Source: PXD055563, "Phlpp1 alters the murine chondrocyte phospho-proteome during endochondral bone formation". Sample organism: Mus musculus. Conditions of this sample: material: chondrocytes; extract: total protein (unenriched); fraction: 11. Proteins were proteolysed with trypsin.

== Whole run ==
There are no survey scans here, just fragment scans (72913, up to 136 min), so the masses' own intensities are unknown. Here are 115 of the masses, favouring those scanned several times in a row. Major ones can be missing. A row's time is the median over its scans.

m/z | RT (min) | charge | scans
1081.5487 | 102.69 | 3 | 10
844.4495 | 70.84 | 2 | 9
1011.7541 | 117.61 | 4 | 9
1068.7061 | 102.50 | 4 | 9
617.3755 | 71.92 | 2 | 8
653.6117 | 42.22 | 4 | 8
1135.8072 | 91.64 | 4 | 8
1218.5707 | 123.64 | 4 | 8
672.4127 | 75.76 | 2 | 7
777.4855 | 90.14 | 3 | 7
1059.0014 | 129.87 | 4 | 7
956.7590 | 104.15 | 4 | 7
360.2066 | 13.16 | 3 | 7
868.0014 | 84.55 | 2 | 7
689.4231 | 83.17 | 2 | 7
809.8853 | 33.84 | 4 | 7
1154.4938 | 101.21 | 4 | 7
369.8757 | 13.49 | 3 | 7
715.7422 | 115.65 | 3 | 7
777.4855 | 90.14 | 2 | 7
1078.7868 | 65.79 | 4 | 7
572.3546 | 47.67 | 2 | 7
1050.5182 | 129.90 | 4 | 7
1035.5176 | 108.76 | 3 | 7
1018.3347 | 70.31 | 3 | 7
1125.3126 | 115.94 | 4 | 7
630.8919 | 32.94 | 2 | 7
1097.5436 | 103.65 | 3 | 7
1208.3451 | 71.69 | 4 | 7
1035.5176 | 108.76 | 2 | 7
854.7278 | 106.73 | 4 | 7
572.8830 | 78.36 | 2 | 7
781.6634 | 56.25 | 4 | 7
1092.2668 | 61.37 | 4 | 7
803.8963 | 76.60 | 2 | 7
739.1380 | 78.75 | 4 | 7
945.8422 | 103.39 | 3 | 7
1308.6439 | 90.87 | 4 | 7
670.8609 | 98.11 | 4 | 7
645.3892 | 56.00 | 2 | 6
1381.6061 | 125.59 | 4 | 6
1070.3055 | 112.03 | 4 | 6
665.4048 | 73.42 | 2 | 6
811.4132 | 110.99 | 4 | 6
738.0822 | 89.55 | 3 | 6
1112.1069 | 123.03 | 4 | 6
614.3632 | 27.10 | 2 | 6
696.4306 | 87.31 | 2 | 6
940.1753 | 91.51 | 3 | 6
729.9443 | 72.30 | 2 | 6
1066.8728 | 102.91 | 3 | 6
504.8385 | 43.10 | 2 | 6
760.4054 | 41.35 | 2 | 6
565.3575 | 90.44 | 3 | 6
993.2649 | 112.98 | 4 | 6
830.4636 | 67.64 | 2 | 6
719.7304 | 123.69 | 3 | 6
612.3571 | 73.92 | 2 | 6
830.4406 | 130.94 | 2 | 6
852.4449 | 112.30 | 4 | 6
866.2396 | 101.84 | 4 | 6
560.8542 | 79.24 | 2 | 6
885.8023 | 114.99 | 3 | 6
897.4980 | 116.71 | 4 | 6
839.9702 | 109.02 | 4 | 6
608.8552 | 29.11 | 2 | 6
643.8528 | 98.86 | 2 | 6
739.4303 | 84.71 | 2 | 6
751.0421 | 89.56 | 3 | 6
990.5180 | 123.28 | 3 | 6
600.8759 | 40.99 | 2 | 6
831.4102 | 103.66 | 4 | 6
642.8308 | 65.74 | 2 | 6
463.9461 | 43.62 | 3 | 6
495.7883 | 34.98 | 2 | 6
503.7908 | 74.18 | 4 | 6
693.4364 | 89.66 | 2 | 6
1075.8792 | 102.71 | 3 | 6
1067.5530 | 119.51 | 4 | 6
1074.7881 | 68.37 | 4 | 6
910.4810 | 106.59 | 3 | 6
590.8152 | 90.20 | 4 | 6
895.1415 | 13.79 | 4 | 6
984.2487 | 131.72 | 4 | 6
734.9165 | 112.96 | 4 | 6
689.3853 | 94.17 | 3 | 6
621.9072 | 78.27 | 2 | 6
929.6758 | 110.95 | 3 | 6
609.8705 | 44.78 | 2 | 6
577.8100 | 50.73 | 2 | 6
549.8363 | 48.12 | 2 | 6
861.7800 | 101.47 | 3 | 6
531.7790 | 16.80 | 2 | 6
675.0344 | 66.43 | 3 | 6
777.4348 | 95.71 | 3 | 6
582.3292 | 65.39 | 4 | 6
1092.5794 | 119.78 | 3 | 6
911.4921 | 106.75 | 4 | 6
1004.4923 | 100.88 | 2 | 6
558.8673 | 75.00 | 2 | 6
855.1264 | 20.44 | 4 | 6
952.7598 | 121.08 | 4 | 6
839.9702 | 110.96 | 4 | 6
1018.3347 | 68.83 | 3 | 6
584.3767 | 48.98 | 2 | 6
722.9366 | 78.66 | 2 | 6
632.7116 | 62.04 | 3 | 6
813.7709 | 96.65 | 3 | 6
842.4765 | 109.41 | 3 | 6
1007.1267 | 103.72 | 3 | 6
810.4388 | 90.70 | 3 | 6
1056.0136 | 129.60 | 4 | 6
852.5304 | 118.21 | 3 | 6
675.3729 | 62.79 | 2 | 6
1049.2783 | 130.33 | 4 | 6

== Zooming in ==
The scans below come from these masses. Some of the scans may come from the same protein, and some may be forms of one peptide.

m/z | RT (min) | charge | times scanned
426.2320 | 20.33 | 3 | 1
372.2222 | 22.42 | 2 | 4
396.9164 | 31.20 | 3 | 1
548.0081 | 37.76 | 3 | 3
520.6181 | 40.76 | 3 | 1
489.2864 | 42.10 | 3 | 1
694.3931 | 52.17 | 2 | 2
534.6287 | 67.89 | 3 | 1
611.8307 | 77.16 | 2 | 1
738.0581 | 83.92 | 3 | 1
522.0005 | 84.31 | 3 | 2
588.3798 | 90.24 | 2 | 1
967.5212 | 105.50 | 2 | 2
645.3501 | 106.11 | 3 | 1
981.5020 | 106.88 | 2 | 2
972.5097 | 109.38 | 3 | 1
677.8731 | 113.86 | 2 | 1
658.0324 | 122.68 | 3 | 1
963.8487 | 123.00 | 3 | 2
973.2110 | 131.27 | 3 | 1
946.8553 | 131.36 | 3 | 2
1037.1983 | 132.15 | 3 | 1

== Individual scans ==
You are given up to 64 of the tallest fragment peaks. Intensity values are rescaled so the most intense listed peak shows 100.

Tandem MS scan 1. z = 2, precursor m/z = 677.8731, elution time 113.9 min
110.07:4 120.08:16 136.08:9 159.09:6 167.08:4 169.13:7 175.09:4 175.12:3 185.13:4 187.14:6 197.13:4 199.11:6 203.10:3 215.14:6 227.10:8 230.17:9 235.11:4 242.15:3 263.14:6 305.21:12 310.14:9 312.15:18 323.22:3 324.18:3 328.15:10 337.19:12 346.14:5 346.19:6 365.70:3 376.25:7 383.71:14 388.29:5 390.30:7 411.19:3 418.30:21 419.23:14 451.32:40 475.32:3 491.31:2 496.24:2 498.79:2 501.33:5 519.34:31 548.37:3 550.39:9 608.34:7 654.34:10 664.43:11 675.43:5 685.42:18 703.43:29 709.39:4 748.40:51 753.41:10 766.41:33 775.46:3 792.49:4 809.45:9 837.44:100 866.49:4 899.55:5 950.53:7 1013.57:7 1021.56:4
Proposed sequence: [+304.2071]-AMTTGAIAAML [99%]
From: Proteasome subunit beta type-1 (Psmb1, O09061)
Ion assignments: 263.14 (y2) | 376.25 (b1) | 608.34 (b3) | 709.39 (b4) | 766.41 (b5) | 837.44 (b6) | 950.53 (b7) | 1021.56 (b8) | 748.40 (b5-H2O) | 809.45 (a6) | 242.15 (int GAI) | 305.21 (intact tag)

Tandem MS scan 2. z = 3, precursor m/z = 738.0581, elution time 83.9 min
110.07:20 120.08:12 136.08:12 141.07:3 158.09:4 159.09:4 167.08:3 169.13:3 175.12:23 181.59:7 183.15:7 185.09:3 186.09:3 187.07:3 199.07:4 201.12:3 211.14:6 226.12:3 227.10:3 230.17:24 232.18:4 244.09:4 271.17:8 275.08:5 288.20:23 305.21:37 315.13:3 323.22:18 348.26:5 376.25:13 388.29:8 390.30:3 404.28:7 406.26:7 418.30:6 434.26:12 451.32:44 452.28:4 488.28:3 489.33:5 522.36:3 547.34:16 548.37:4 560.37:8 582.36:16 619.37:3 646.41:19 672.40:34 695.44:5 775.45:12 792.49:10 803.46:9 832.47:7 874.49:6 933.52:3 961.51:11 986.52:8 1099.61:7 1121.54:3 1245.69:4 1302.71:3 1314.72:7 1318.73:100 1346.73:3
Proposed sequence: [+304.2071]-ELVEGEC[+57.0215]GGANPLMK[+304.2071] [99%]
From: Peroxisomal targeting signal 1 receptor (Pex5, O09012)
Ion assignments: 451.32 (y1) | 582.36 (y2) | 695.44 (y3) | 792.49 (y4) | 434.26 (b1) | 547.34 (b2) | 646.41 (b3) | 775.45 (b4) | 832.47 (b5) | 961.51 (b6) | 1121.54 (b7) | 406.26 (a1) | 933.52 (a6) | 186.09 (int GGA) | 275.08 (int C[+57.0215]GG) | 305.21 (intact tag)

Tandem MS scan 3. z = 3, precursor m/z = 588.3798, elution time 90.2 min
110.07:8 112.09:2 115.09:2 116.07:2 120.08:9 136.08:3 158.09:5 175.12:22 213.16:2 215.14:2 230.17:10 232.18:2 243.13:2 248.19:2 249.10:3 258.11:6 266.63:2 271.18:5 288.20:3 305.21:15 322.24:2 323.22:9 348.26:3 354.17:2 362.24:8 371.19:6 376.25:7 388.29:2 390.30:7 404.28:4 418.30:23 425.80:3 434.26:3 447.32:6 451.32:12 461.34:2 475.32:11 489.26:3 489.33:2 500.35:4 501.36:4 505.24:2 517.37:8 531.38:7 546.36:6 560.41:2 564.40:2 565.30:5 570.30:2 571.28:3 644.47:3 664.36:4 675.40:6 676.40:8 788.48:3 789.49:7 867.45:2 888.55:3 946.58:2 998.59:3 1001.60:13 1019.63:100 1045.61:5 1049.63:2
Proposed sequence: unidentified

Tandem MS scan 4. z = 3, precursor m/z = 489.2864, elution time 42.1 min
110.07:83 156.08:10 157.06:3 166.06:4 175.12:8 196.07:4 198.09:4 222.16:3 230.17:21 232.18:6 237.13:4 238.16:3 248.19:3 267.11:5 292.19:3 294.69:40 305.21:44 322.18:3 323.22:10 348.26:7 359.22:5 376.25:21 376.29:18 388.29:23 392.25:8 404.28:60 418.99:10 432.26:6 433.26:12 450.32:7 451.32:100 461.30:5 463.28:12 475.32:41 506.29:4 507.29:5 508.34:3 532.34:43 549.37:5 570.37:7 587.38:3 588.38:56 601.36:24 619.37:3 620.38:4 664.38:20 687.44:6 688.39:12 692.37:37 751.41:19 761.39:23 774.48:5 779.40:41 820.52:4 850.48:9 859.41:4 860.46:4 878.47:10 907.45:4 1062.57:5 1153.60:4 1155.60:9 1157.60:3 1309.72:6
Proposed sequence: [+304.2071]-VAGC[+57.0215]SVHK[+304.2071] [99%]
From: RNA-binding protein Raly (Raly, Q64012)
Ion assignments: 451.32 (y1) | 588.38 (y2) | 294.69 (y2(2+)) | 687.44 (y3) | 774.48 (y4) | 1062.57 (y7) | 404.28 (b1) | 475.32 (b2) | 532.34 (b3) | 692.37 (b4) | 779.40 (b5) | 878.47 (b6) | 570.37 (y2-H2O) | 761.39 (b5-H2O) | 860.46 (b6-H2O) | 376.29 (a1) | 664.38 (a4) | 751.41 (a5) | 850.48 (a6) | 237.13 (int VH) | 110.07 (imm. H) | 305.21 (intact tag)

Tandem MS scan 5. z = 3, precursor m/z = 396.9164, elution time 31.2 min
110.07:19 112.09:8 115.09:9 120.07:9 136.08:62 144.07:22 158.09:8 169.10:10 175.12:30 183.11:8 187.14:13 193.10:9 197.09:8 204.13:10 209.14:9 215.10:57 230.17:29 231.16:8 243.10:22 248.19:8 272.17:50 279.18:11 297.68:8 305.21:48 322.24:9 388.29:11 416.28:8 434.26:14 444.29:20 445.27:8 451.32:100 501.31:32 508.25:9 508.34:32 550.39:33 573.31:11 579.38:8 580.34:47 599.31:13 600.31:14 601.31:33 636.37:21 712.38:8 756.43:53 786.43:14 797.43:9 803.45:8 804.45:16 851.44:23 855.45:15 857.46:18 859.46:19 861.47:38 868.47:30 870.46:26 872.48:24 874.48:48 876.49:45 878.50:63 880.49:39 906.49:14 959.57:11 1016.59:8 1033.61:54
Proposed sequence: unidentified

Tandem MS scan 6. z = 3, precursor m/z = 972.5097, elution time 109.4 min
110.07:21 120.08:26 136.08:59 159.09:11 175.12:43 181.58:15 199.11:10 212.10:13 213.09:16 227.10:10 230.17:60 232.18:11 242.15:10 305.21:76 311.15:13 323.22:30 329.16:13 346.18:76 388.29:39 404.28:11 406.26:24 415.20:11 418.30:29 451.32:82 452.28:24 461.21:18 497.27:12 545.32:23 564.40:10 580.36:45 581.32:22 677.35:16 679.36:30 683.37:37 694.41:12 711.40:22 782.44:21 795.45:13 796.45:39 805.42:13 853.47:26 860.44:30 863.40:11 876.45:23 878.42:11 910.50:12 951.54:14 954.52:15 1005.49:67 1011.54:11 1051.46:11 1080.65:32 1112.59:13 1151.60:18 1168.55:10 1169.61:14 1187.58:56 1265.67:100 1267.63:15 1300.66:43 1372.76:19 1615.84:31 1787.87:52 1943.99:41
Proposed sequence: [+304.2071]-TYNLGTGTGYSVLQM[+15.9949]VQAMEK[+304.2071] [99%]
From: UDP-glucose 4-epimerase (Gale, Q8R059)
Ion assignments: 451.32 (y1) | 580.36 (y2) | 711.40 (y3) | 782.44 (y4) | 910.50 (y5) | 406.26 (b1) | 683.37 (b3) | 796.45 (b4) | 853.47 (b5) | 954.52 (b6) | 1011.54 (b7) | 1112.59 (b8) | 1169.61 (b9) | 1267.63 (y8-NH3) | 1943.99 (y15-H2O) | 1151.60 (b9-H2O) | 136.08 (imm. Y) | 305.21 (intact tag)

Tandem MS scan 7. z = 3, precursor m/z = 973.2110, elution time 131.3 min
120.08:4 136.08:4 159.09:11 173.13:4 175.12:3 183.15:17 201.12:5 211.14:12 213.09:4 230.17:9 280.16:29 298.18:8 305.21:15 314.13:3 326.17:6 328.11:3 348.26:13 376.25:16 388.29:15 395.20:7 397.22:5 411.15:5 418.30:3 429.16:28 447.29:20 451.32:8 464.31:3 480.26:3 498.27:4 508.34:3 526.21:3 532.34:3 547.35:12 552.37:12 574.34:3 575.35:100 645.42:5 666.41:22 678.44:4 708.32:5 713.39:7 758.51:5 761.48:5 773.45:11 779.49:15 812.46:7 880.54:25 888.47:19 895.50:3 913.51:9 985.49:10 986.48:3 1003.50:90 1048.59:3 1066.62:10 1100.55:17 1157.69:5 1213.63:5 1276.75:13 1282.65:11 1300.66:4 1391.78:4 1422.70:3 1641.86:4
Proposed sequence: [+304.2071]-AAQPTDDPLSLLDPLWTLNK[+304.2071]T [99%]
From: Tyrosine-protein phosphatase non-receptor type 23 (Ptpn23, Q6PB44)
Ion assignments: 552.37 (y2) | 666.41 (y3) | 779.49 (y4) | 880.54 (y5) | 1066.62 (y6) | 1276.75 (y8) | 1391.78 (y9) | 376.25 (b1) | 447.29 (b2) | 575.35 (b3) | 773.45 (b5) | 888.47 (b6) | 1003.50 (b7) | 1100.55 (b8) | 1213.63 (b9) | 1300.66 (b10) | 1641.86 (b13) | 761.48 (y4-H2O) | 985.49 (b7-H2O) | 986.48 (b7-NH3) | 1282.65 (b10-H2O) | 348.26 (a1) | 547.35 (a3) | 173.13 (int LS-CO) | 183.15 (int PL-CO) | 201.12 (int LS) | 211.14 (int PL) | 213.09 (int DP) | 280.16 (int PLS-H2O) | 298.18 (int PLS) | 314.13 (int PTD) | 326.17 (int DPL) | 328.11 (int DDP) | 397.22 (int PLW) | 429.16 (int PTDD) | 498.27 (int PLWT) | 526.21 (int PTDDP) | 159.09 (imm. W) | 305.21 (intact tag)

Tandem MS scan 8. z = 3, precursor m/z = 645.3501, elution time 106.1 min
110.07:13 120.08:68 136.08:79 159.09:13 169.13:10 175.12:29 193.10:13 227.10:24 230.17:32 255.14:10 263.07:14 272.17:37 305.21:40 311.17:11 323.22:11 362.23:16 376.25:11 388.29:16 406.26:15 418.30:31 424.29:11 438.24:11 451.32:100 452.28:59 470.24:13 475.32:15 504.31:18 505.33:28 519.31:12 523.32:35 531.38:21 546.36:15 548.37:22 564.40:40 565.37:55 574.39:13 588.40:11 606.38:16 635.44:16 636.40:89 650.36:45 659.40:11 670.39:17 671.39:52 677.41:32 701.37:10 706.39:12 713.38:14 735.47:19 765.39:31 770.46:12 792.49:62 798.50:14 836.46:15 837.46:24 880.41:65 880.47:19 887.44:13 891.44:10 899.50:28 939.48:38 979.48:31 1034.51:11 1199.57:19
Proposed sequence: [+304.2071]-FIAVGYVDDTQFVR [99%]
From: H-2 class I histocompatibility antigen, K-D alpha chain (H2-K1, P01902)
Ion assignments: 175.12 (y1) | 650.36 (y5) | 765.39 (y6) | 880.41 (y7) | 979.48 (y8) | 1199.57 (y10) | 452.28 (b1) | 565.37 (b2) | 636.40 (b3) | 735.47 (b4) | 792.49 (b5) | 424.29 (a1) | 120.08 (imm. F) | 136.08 (imm. Y) | 305.21 (intact tag)

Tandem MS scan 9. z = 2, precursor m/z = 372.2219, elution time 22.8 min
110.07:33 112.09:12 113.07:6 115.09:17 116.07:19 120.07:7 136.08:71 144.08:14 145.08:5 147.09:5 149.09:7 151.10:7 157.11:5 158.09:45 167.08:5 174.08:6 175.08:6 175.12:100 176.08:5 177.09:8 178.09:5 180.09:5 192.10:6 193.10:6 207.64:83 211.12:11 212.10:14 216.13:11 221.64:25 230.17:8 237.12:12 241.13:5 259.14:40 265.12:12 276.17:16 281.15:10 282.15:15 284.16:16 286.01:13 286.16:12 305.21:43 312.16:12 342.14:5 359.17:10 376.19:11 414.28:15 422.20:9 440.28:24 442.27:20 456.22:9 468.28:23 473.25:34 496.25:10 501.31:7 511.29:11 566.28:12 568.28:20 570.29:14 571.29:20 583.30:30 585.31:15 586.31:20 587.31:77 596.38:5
Proposed sequence: unidentified

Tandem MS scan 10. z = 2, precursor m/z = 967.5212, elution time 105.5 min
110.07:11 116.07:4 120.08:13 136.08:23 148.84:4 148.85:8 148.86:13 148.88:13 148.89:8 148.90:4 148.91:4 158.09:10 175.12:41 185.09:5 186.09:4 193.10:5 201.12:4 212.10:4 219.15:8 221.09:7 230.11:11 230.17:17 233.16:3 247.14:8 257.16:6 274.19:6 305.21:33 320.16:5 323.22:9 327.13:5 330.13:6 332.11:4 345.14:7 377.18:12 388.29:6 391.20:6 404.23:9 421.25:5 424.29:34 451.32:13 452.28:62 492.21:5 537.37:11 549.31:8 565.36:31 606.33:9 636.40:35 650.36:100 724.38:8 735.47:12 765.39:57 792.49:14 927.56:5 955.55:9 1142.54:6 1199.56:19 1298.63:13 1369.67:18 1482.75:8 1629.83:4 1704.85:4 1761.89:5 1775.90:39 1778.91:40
The same neutral mass as scan 8, at another charge. Recurring here: that scan's b2, b3, b4, b5, y1, y5, y6 and y10.
Proposed sequence: [+304.2071]-FIAVGYVDDTQFVR [99%]
From: H-2 class I histocompatibility antigen, K-D alpha chain (H2-K1, P01902)
Ion assignments: 175.12 (y1) | 274.19 (y2) | 421.25 (y3) | 549.31 (y4) | 650.36 (y5) | 765.39 (y6) | 1142.54 (y9) | 1199.56 (y10) | 1298.63 (y11) | 1369.67 (y12) | 1482.75 (y13) | 452.28 (b1) | 565.36 (b2) | 636.40 (b3) | 735.47 (b4) | 792.49 (b5) | 955.55 (b6) | 158.09 (y1-NH3) | 257.16 (y2-NH3) | 404.23 (y3-NH3) | 424.29 (a1) | 537.37 (a2) | 927.56 (a6) | 193.10 (int GY-CO) | 212.10 (int TQ-H2O) | 219.15 (int FV-CO) | 221.09 (int GY) | 230.11 (int TQ) | 247.14 (int FV) | 320.16 (int VGY) | 327.13 (int DTQ-H2O) | 330.13 (int VDD) | 332.11 (int DDT) | 345.14 (int DTQ) | 377.18 (int TQF) | 391.20 (int AVGY) | 492.21 (int DTQF) | 120.08 (imm. F) | 136.08 (imm. Y) | 305.21 (intact tag)

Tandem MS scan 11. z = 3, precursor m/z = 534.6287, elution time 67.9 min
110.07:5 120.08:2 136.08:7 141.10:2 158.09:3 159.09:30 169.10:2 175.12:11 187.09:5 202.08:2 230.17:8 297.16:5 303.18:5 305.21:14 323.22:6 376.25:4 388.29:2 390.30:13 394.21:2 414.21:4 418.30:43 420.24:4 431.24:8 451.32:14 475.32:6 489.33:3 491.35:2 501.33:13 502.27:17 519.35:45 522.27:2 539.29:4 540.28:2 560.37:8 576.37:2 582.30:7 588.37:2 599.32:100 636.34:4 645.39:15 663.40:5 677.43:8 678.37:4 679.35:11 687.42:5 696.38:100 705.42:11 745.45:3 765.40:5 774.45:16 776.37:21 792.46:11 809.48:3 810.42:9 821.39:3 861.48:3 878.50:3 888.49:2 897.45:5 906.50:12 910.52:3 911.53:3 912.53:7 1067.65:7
Proposed sequence: [+304.2071]-ITWSNPPAQGAR [99%]
From: Aspartate aminotransferase, cytoplasmic (Got1, P05201)
Ion assignments: 175.12 (y1) | 303.18 (y3) | 431.24 (y4) | 502.27 (y5) | 599.32 (y6) | 696.38 (y7) | 810.42 (y8) | 897.45 (y9) | 418.30 (b1) | 519.35 (b2) | 705.42 (b3) | 792.46 (b4) | 906.50 (b5) | 158.09 (y1-NH3) | 414.21 (y4-NH3) | 582.30 (y6-NH3) | 679.35 (y7-NH3) | 501.33 (b2-H2O) | 687.42 (b3-H2O) | 774.45 (b4-H2O) | 888.49 (b5-H2O) | 390.30 (a1) | 491.35 (a2) | 677.43 (a3) | 878.50 (a5) | 141.10 (int PA-CO) | 169.10 (int PA) | 202.08 (int SN) | 297.16 (int PAQ) | 394.21 (int PPAQ) | 522.27 (int PPAQGA) | 159.09 (imm. W) | 305.21 (intact tag)

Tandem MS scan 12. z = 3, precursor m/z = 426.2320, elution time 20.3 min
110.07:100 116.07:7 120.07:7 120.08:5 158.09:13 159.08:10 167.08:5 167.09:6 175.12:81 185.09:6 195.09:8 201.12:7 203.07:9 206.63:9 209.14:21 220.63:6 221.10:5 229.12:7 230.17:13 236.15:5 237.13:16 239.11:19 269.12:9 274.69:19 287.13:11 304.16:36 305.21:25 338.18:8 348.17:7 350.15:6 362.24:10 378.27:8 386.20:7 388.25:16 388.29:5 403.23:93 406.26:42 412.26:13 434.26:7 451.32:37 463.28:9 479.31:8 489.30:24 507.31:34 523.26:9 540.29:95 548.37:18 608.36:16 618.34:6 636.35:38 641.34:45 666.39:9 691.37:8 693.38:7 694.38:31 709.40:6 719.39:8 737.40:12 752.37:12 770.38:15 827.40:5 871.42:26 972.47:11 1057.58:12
Proposed sequence: [+304.2071]-TTETHVER [99%]
From: Tyrosine-protein phosphatase non-receptor type 23 (Ptpn23, Q6PB44)
Ion assignments: 175.12 (y1) | 304.16 (y2) | 403.23 (y3) | 540.29 (y4) | 641.34 (y5) | 770.38 (y6) | 871.42 (y7) | 406.26 (b1) | 507.31 (b2) | 636.35 (b3) | 737.40 (b4) | 158.09 (y1-NH3) | 287.13 (y2-NH3) | 386.20 (y3-NH3) | 523.26 (y4-NH3) | 752.37 (y6-H2O) | 489.30 (b2-H2O) | 618.34 (b3-H2O) | 719.39 (b4-H2O) | 378.27 (a1) | 479.31 (a2) | 608.36 (a3) | 709.40 (a4) | 201.12 (int VE-CO) | 209.14 (int HV-CO) | 221.10 (int TH-H2O) | 229.12 (int VE) | 237.13 (int HV) | 239.11 (int TH) | 338.18 (int THV) | 110.07 (imm. H) | 305.21 (intact tag)

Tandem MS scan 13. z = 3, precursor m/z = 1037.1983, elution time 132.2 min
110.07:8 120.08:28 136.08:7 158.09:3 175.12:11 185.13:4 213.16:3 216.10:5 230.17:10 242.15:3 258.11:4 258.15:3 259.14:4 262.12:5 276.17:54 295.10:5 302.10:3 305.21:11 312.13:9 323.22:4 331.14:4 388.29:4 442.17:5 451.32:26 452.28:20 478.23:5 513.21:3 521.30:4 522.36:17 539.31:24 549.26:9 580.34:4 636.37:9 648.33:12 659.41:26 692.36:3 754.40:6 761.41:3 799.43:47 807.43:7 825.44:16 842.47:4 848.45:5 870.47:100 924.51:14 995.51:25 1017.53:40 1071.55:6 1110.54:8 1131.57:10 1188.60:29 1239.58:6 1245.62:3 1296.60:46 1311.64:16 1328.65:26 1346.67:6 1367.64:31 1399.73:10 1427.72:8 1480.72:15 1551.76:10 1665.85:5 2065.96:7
Proposed sequence: [+304.2071]-FSPYAFNGGTVLAIAGEDFSIVASDTR [99%]
From: Proteasome subunit beta type-1 (Psmb1, O09061)
Ion assignments: 175.12 (y1) | 276.17 (y2) | 478.23 (y4) | 549.26 (y5) | 648.33 (y6) | 761.41 (y7) | 848.45 (y8) | 995.51 (y9) | 1110.54 (y10) | 1239.58 (y11) | 1296.60 (y12) | 1367.64 (y13) | 1480.72 (y14) | 1551.76 (y15) | 452.28 (b1) | 539.31 (b2) | 636.37 (b3) | 799.43 (b4) | 870.47 (b5) | 1017.53 (b6) | 1131.57 (b7) | 1188.60 (b8) | 1245.62 (b9) | 1346.67 (b10) | 158.09 (y1-NH3) | 258.15 (y2-H2O) | 259.14 (y2-NH3) | 521.30 (b2-H2O) | 1328.65 (b10-H2O) | 1427.72 (b11-H2O) | 842.47 (a5) | 185.13 (int LA) | 213.16 (int VL) | 216.10 (int GGT) | 242.15 (int IAG) | 258.11 (int AGE) | 262.12 (int FN) | 302.10 (int GED) | 120.08 (imm. F) | 136.08 (imm. Y) | 305.21 (intact tag)

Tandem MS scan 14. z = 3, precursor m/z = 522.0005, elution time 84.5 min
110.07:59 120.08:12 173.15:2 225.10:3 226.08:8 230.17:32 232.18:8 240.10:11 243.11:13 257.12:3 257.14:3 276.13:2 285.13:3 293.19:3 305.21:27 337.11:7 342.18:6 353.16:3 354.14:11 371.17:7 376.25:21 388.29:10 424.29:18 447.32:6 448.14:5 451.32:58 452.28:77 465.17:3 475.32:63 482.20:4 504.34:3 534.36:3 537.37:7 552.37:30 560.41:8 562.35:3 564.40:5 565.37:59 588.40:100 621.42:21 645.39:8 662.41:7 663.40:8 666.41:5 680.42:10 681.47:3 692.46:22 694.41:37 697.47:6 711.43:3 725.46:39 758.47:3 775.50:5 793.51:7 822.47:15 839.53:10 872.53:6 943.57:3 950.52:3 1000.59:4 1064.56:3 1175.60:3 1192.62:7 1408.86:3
Proposed sequence: [+304.2071]-AVIHFAGLK[+304.2071] [99%]
From: UDP-glucose 4-epimerase (Gale, Q8R059)
Ion assignments: 451.32 (y1) | 564.40 (y2) | 621.42 (y3) | 692.46 (y4) | 839.53 (y5) | 376.25 (b1) | 475.32 (b2) | 588.40 (b3) | 725.46 (b4) | 872.53 (b5) | 943.57 (b6) | 1000.59 (b7) | 447.32 (a2) | 560.41 (a3) | 697.47 (a4) | 257.14 (int HF-CO) | 276.13 (int FAG) | 285.13 (int HF) | 110.07 (imm. H) | 120.08 (imm. F) | 305.21 (intact tag)

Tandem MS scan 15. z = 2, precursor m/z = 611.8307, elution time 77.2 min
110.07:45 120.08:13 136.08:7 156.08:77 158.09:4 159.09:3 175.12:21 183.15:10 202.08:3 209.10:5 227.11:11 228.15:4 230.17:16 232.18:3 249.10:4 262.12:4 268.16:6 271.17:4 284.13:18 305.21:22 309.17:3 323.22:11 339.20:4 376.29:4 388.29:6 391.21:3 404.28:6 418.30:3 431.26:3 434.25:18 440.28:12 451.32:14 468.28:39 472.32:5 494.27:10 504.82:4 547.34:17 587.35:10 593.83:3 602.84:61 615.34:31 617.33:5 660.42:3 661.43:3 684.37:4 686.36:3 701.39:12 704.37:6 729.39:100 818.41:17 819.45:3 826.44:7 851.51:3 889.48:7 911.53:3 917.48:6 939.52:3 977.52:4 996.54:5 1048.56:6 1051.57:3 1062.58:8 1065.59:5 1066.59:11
Proposed sequence: [+304.2071]-YFNPIGAH [99%]
From: UDP-glucose 4-epimerase (Gale, Q8R059)
Ion assignments: 156.08 (y1) | 227.11 (y2) | 284.13 (y3) | 494.27 (y5) | 468.28 (b1) | 615.34 (b2) | 729.39 (b3) | 826.44 (b4) | 939.52 (b5) | 996.54 (b6) | 209.10 (y2-H2O) | 440.28 (a1) | 587.35 (a2) | 701.39 (a3) | 911.53 (a5) | 262.12 (int FN) | 268.16 (int PIG) | 339.20 (int PIGA) | 110.07 (imm. H) | 120.08 (imm. F) | 136.08 (imm. Y) | 305.21 (intact tag)

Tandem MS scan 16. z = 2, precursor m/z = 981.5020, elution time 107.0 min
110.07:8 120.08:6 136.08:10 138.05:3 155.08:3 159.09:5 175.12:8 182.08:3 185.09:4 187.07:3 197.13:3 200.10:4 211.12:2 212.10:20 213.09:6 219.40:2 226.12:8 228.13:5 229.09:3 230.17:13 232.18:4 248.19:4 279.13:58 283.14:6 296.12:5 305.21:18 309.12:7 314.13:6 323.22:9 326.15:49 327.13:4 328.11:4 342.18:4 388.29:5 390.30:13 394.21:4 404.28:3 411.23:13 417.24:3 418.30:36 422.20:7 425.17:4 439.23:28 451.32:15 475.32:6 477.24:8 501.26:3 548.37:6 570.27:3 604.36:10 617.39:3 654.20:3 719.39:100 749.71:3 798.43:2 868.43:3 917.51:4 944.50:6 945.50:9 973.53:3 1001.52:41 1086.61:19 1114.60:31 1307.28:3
Proposed sequence: [+304.2071]-IGEDPQGIPNNLMPY [99%]
From: UDP-glucose 4-epimerase (Gale, Q8R059)
Ion assignments: 182.08 (y1) | 279.13 (y2) | 418.30 (b1) | 475.32 (b2) | 604.36 (b3) | 719.39 (b4) | 944.50 (b6) | 1001.52 (b7) | 1114.60 (b8) | 798.43 (b5-H2O) | 390.30 (a1) | 973.53 (a7) | 1086.61 (a8) | 185.09 (int DP-CO) | 187.07 (int GE) | 212.10 (int PN) | 213.09 (int DP) | 226.12 (int PQ) | 228.13 (int NL) | 229.09 (int NN) | 283.14 (int PQG) | 326.15 (int PNN) | 342.18 (int NNL) | 439.23 (int IPNN) | 570.27 (int PNNLM) | 136.08 (imm. Y) | 305.21 (intact tag)

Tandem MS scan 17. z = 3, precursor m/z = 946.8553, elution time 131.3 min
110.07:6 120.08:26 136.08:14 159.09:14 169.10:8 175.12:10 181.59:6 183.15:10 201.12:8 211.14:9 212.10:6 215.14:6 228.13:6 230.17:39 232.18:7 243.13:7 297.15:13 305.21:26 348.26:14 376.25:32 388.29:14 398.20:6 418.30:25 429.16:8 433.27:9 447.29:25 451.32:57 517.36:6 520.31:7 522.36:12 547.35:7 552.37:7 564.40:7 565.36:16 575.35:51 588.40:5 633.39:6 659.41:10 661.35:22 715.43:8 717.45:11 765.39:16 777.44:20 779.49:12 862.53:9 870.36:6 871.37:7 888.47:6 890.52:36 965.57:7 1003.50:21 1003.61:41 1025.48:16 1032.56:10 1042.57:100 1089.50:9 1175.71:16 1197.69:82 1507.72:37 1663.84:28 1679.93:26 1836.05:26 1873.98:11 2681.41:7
Relative to scan 7, the neutral mass is about 79.07 Da lighter. The peaks in common include scan 7's b1, b2, b3, b6 and b7.
Proposed sequence: [+304.2071]-AAQPTDDPLSLLDPLWTLNK[+304.2071], carrying a sodium ion in place of a proton (+21.982 Da) at an undetermined site [90%]
From: Tyrosine-protein phosphatase non-receptor type 23 (Ptpn23, Q6PB44)
Ion assignments: 451.32 (y1) | 565.36 (y2) | 779.49 (y4) | 965.57 (y5) | 1175.71 (y7) | 1836.05 (y13) | 376.25 (b1) | 447.29 (b2) | 575.35 (b3) | 888.47 (b6) | 1003.50 (b7) | 1663.84 (b13) | 1873.98 (b15) | 348.26 (a1) | 547.35 (a3) | 297.15 (int AQP) | 398.20 (int AQPT) | 429.16 (int PTDD) | 661.35 (int PLSLLD[+21.9819]) | 159.09 (imm. W) | 305.21 (intact tag)

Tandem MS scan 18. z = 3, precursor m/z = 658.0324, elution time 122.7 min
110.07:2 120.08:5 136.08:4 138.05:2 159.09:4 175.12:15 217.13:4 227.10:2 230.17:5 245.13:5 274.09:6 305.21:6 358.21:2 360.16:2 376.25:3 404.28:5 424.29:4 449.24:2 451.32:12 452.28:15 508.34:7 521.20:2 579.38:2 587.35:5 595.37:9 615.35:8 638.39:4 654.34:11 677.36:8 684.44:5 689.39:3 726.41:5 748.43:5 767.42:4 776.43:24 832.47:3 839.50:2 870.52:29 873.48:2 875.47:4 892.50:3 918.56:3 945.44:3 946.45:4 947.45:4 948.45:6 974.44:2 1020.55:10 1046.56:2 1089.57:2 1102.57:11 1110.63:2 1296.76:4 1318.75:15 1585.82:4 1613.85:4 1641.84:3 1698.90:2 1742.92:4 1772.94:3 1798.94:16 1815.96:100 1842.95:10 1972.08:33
Proposed sequence: [+304.2071]-AYDLVVDWPVTLVR, carrying a sodium ion in place of a proton (+21.982 Da) at an undetermined site [90%]
From: NADH dehydrogenase [ubiquinone] 1 beta subcomplex subunit 10 (Ndufb10, Q9DCS9)
Ion assignments: 175.12 (y1) | 684.44 (y6) | 870.52 (y7) | 1318.75 (y11) | 376.25 (b1) | 654.34 (b3) | 767.42 (b4) | 1102.57 (b7) | 1585.82 (b11) | 1698.90 (b12) | 1089.57 (y9-NH3) | 1972.08 (precursor) | 449.24 (int LVVD[+21.9819]) | 136.08 (imm. Y) | 159.09 (imm. W) | 305.21 (intact tag)

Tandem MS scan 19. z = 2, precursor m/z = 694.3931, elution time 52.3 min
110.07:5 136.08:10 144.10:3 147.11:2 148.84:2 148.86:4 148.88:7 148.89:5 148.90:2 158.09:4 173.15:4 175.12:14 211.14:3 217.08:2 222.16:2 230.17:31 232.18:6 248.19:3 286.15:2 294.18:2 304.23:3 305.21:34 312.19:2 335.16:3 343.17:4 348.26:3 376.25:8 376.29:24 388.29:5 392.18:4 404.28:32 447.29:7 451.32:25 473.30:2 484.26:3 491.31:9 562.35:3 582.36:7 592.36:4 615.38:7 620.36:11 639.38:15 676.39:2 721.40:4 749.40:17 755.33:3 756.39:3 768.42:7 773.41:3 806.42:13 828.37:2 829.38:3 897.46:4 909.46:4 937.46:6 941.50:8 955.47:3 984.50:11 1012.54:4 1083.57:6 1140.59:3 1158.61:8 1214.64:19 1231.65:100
Proposed sequence: [+304.2071]-VSEEGMK[+304.2071] [99%]
From: Tyrosine-protein phosphatase non-receptor type 23 (Ptpn23, Q6PB44)
Ion assignments: 451.32 (y1) | 582.36 (y2) | 639.38 (y3) | 768.42 (y4) | 897.46 (y5) | 984.50 (y6) | 404.28 (b1) | 491.31 (b2) | 620.36 (b3) | 749.40 (b4) | 806.42 (b5) | 937.46 (b6) | 473.30 (b2-H2O) | 376.29 (a1) | 592.36 (a3) | 721.40 (a4) | 909.46 (a6) | 305.21 (intact tag)

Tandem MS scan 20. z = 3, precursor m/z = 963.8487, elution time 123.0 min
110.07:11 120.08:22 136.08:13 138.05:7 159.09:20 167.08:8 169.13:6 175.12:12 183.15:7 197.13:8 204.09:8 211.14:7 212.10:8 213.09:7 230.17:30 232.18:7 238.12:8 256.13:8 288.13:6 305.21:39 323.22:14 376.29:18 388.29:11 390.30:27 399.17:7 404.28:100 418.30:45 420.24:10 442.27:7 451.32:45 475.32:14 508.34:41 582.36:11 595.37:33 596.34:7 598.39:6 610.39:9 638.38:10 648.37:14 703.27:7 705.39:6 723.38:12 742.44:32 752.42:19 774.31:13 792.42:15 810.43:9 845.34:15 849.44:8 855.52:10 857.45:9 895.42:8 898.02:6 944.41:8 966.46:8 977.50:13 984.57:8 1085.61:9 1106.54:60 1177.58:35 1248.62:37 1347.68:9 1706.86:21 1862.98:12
Proposed sequence: [+304.2071]-VPM[+15.9949]GSGQEAAVAVTWTEIFSGK[+304.2071] [99%]
From: Tyrosine-protein phosphatase non-receptor type 23 (Ptpn23, Q6PB44)
Ion assignments: 451.32 (y1) | 508.34 (y2) | 595.37 (y3) | 742.44 (y4) | 855.52 (y5) | 984.57 (y6) | 1085.61 (y7) | 404.28 (b1) | 648.37 (b3) | 705.39 (b4) | 792.42 (b5) | 849.44 (b6) | 977.50 (b7) | 1106.54 (b8) | 1177.58 (b9) | 1248.62 (b10) | 1347.68 (b11) | 376.29 (a1) | 288.13 (int TW) | 120.08 (imm. F) | 159.09 (imm. W) | 305.21 (intact tag)

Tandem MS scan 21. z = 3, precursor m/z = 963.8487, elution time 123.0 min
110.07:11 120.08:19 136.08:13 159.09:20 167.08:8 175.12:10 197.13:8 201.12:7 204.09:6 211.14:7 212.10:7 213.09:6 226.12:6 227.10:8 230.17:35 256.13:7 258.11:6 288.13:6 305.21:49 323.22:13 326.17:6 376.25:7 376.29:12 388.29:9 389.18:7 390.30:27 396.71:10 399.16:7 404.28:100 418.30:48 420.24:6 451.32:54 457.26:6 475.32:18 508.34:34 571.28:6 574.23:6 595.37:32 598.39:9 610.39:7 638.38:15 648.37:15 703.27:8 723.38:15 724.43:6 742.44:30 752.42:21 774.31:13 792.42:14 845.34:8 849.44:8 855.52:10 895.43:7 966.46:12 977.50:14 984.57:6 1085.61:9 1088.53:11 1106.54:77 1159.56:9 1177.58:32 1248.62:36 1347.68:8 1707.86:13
Same precursor as scan 20 and at about the same time. Shared peaks include that scan's b11, y1, y2, y3, y4, y5, y6 and y7.
Proposed sequence: [+304.2071]-VPM[+15.9949]GSGQEAAVAVTWTEIFSGK[+304.2071] [99%]
From: Tyrosine-protein phosphatase non-receptor type 23 (Ptpn23, Q6PB44)
Ion assignments: 451.32 (y1) | 508.34 (y2) | 595.37 (y3) | 742.44 (y4) | 855.52 (y5) | 984.57 (y6) | 1085.61 (y7) | 404.28 (b1) | 648.37 (b3) | 792.42 (b5) | 849.44 (b6) | 977.50 (b7) | 1106.54 (b8) | 1177.58 (b9) | 1248.62 (b10) | 1347.68 (b11) | 724.43 (y4-H2O) | 1088.53 (b8-H2O) | 1159.56 (b9-H2O) | 376.29 (a1) | 201.12 (int VT) | 258.11 (int QE) | 288.13 (int TW) | 389.18 (int TWT) | 574.23 (int PM[+15.9949]GSGQ) | 120.08 (imm. F) | 159.09 (imm. W) | 305.21 (intact tag)

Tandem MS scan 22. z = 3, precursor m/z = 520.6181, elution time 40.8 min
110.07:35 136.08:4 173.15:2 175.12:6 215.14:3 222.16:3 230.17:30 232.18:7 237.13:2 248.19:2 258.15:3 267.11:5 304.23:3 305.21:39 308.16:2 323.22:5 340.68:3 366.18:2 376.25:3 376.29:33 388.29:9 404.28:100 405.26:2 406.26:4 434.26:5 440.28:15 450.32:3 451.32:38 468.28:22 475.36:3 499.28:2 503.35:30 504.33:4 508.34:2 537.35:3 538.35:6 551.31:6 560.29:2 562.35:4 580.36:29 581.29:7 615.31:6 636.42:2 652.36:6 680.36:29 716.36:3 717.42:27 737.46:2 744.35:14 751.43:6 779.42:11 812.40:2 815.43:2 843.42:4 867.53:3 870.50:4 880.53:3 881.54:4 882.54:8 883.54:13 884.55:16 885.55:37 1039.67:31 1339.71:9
Proposed sequence: [+304.2071]-YM[+15.9949]EVHEK[+304.2071] [90%]
From: Tyrosine-protein phosphatase non-receptor type 23 (Ptpn23, Q6PB44)
Ion assignments: 451.32 (y1) | 580.36 (y2) | 717.42 (y3) | 468.28 (b1) | 615.31 (b2) | 744.35 (b3) | 843.42 (b4) | 562.35 (y2-H2O) | 551.31 (b2-CH4SO) | 680.36 (b3-CH4SO) | 779.42 (b4-CH4SO) | 440.28 (a1) | 716.36 (a3) | 815.43 (a4) | 499.28 (precursor-CH4SO(3+)) | 366.18 (int EVH) | 110.07 (imm. H) | 136.08 (imm. Y) | 305.21 (intact tag)

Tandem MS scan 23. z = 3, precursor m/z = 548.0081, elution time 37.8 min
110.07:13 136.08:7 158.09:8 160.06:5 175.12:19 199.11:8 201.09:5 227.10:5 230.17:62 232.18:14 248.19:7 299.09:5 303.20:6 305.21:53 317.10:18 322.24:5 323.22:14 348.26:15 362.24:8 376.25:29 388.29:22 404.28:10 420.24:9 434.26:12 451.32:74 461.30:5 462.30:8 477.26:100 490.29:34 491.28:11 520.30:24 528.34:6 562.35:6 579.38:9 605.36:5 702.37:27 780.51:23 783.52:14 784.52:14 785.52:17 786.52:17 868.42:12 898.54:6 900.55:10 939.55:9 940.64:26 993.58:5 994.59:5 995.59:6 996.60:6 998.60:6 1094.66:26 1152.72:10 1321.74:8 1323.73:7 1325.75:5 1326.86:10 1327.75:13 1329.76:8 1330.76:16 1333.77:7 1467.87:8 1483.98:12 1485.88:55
Proposed sequence: [+304.2071]-ANPDGK[+304.2071]K[+304.2071] [99%]
From: RNA-binding protein Raly (Raly, Q64012)
Ion assignments: 451.32 (y1) | 940.64 (y3) | 528.34 (y4(2+)) | 1152.72 (y5) | 376.25 (b1) | 490.29 (b2) | 702.37 (b4) | 348.26 (a1) | 462.30 (a2) | 605.36 (int DGK[+304.2071]) | 305.21 (intact tag)

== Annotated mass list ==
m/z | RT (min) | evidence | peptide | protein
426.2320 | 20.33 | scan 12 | [+304.2071]-TTETHVER | Ptpn23
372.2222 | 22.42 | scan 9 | unknown | -
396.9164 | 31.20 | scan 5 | unknown | -
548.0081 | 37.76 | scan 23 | [+304.2071]-ANPDGK[+304.2071]K[+304.2071] | Raly
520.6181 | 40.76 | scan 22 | [+304.2071]-YM[+15.9949]EVHEK[+304.2071] | Ptpn23
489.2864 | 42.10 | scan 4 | [+304.2071]-VAGC[+57.0215]SVHK[+304.2071] | Raly
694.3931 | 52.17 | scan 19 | [+304.2071]-VSEEGMK[+304.2071] | Ptpn23
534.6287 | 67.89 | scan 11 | [+304.2071]-ITWSNPPAQGAR | Got1
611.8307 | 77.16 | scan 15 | [+304.2071]-YFNPIGAH | Gale
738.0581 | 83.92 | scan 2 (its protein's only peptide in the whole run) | [+304.2071]-ELVEGEC[+57.0215]GGANPLMK[+304.2071] | Pex5 (rests on one peptide)
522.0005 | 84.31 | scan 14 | [+304.2071]-AVIHFAGLK[+304.2071] | Gale
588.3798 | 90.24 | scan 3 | unknown | -
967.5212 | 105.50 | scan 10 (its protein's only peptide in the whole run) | [+304.2071]-FIAVGYVDDTQFVR | H2-K1 (rests on one peptide)
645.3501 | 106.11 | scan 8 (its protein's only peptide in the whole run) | [+304.2071]-FIAVGYVDDTQFVR | H2-K1 (rests on one peptide)
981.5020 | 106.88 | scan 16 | [+304.2071]-IGEDPQGIPNNLMPY | Gale
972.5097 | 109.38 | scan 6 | [+304.2071]-TYNLGTGTGYSVLQM[+15.9949]VQAMEK[+304.2071] | Gale
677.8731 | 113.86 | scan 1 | [+304.2071]-AMTTGAIAAML | Psmb1
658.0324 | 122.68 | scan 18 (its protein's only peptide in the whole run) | [+304.2071]-AYDLVVDWPVTLVR and a sodium ion in place of a proton (+21.982 Da), position not fixed by the fragments | Ndufb10 (rests on one peptide)
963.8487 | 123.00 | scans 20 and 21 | [+304.2071]-VPM[+15.9949]GSGQEAAVAVTWTEIFSGK[+304.2071] | Ptpn23
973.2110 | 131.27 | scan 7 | [+304.2071]-AAQPTDDPLSLLDPLWTLNK[+304.2071]T | Ptpn23
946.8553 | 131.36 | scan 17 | [+304.2071]-AAQPTDDPLSLLDPLWTLNK[+304.2071], carrying a sodium ion in place of a proton (+21.982 Da) at an undetermined site | Ptpn23
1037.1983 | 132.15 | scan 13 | [+304.2071]-FSPYAFNGGTVLAIAGEDFSIVASDTR | Psmb1

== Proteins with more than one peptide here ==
- Scans 1 and 13: 2 peptides of Proteasome subunit beta type-1 (Psmb1, O09061). These scans cover residues 29-55 and 109-119 of its 240 residues.
- Scans 4 and 23: 2 peptides of RNA-binding protein Raly (Raly, Q64012). These scans cover residues 48-55 and 217-223 of its 312 residues.
- Scans 6, 14, 15 and 16: 4 peptides of UDP-glucose 4-epimerase (Gale, Q8R059). These scans cover residues 83-91, 184-191, 196-210 and 265-285 of its 347 residues.
- Scans 7, 12, 17, 19, 20, 21 and 22: 6 peptides of Tyrosine-protein phosphatase non-receptor type 23 (Ptpn23, Q6PB44). These scans cover residues 82-103, 135-141, 503-509, 1381-1388 and 1672-1692 of its 1692 residues.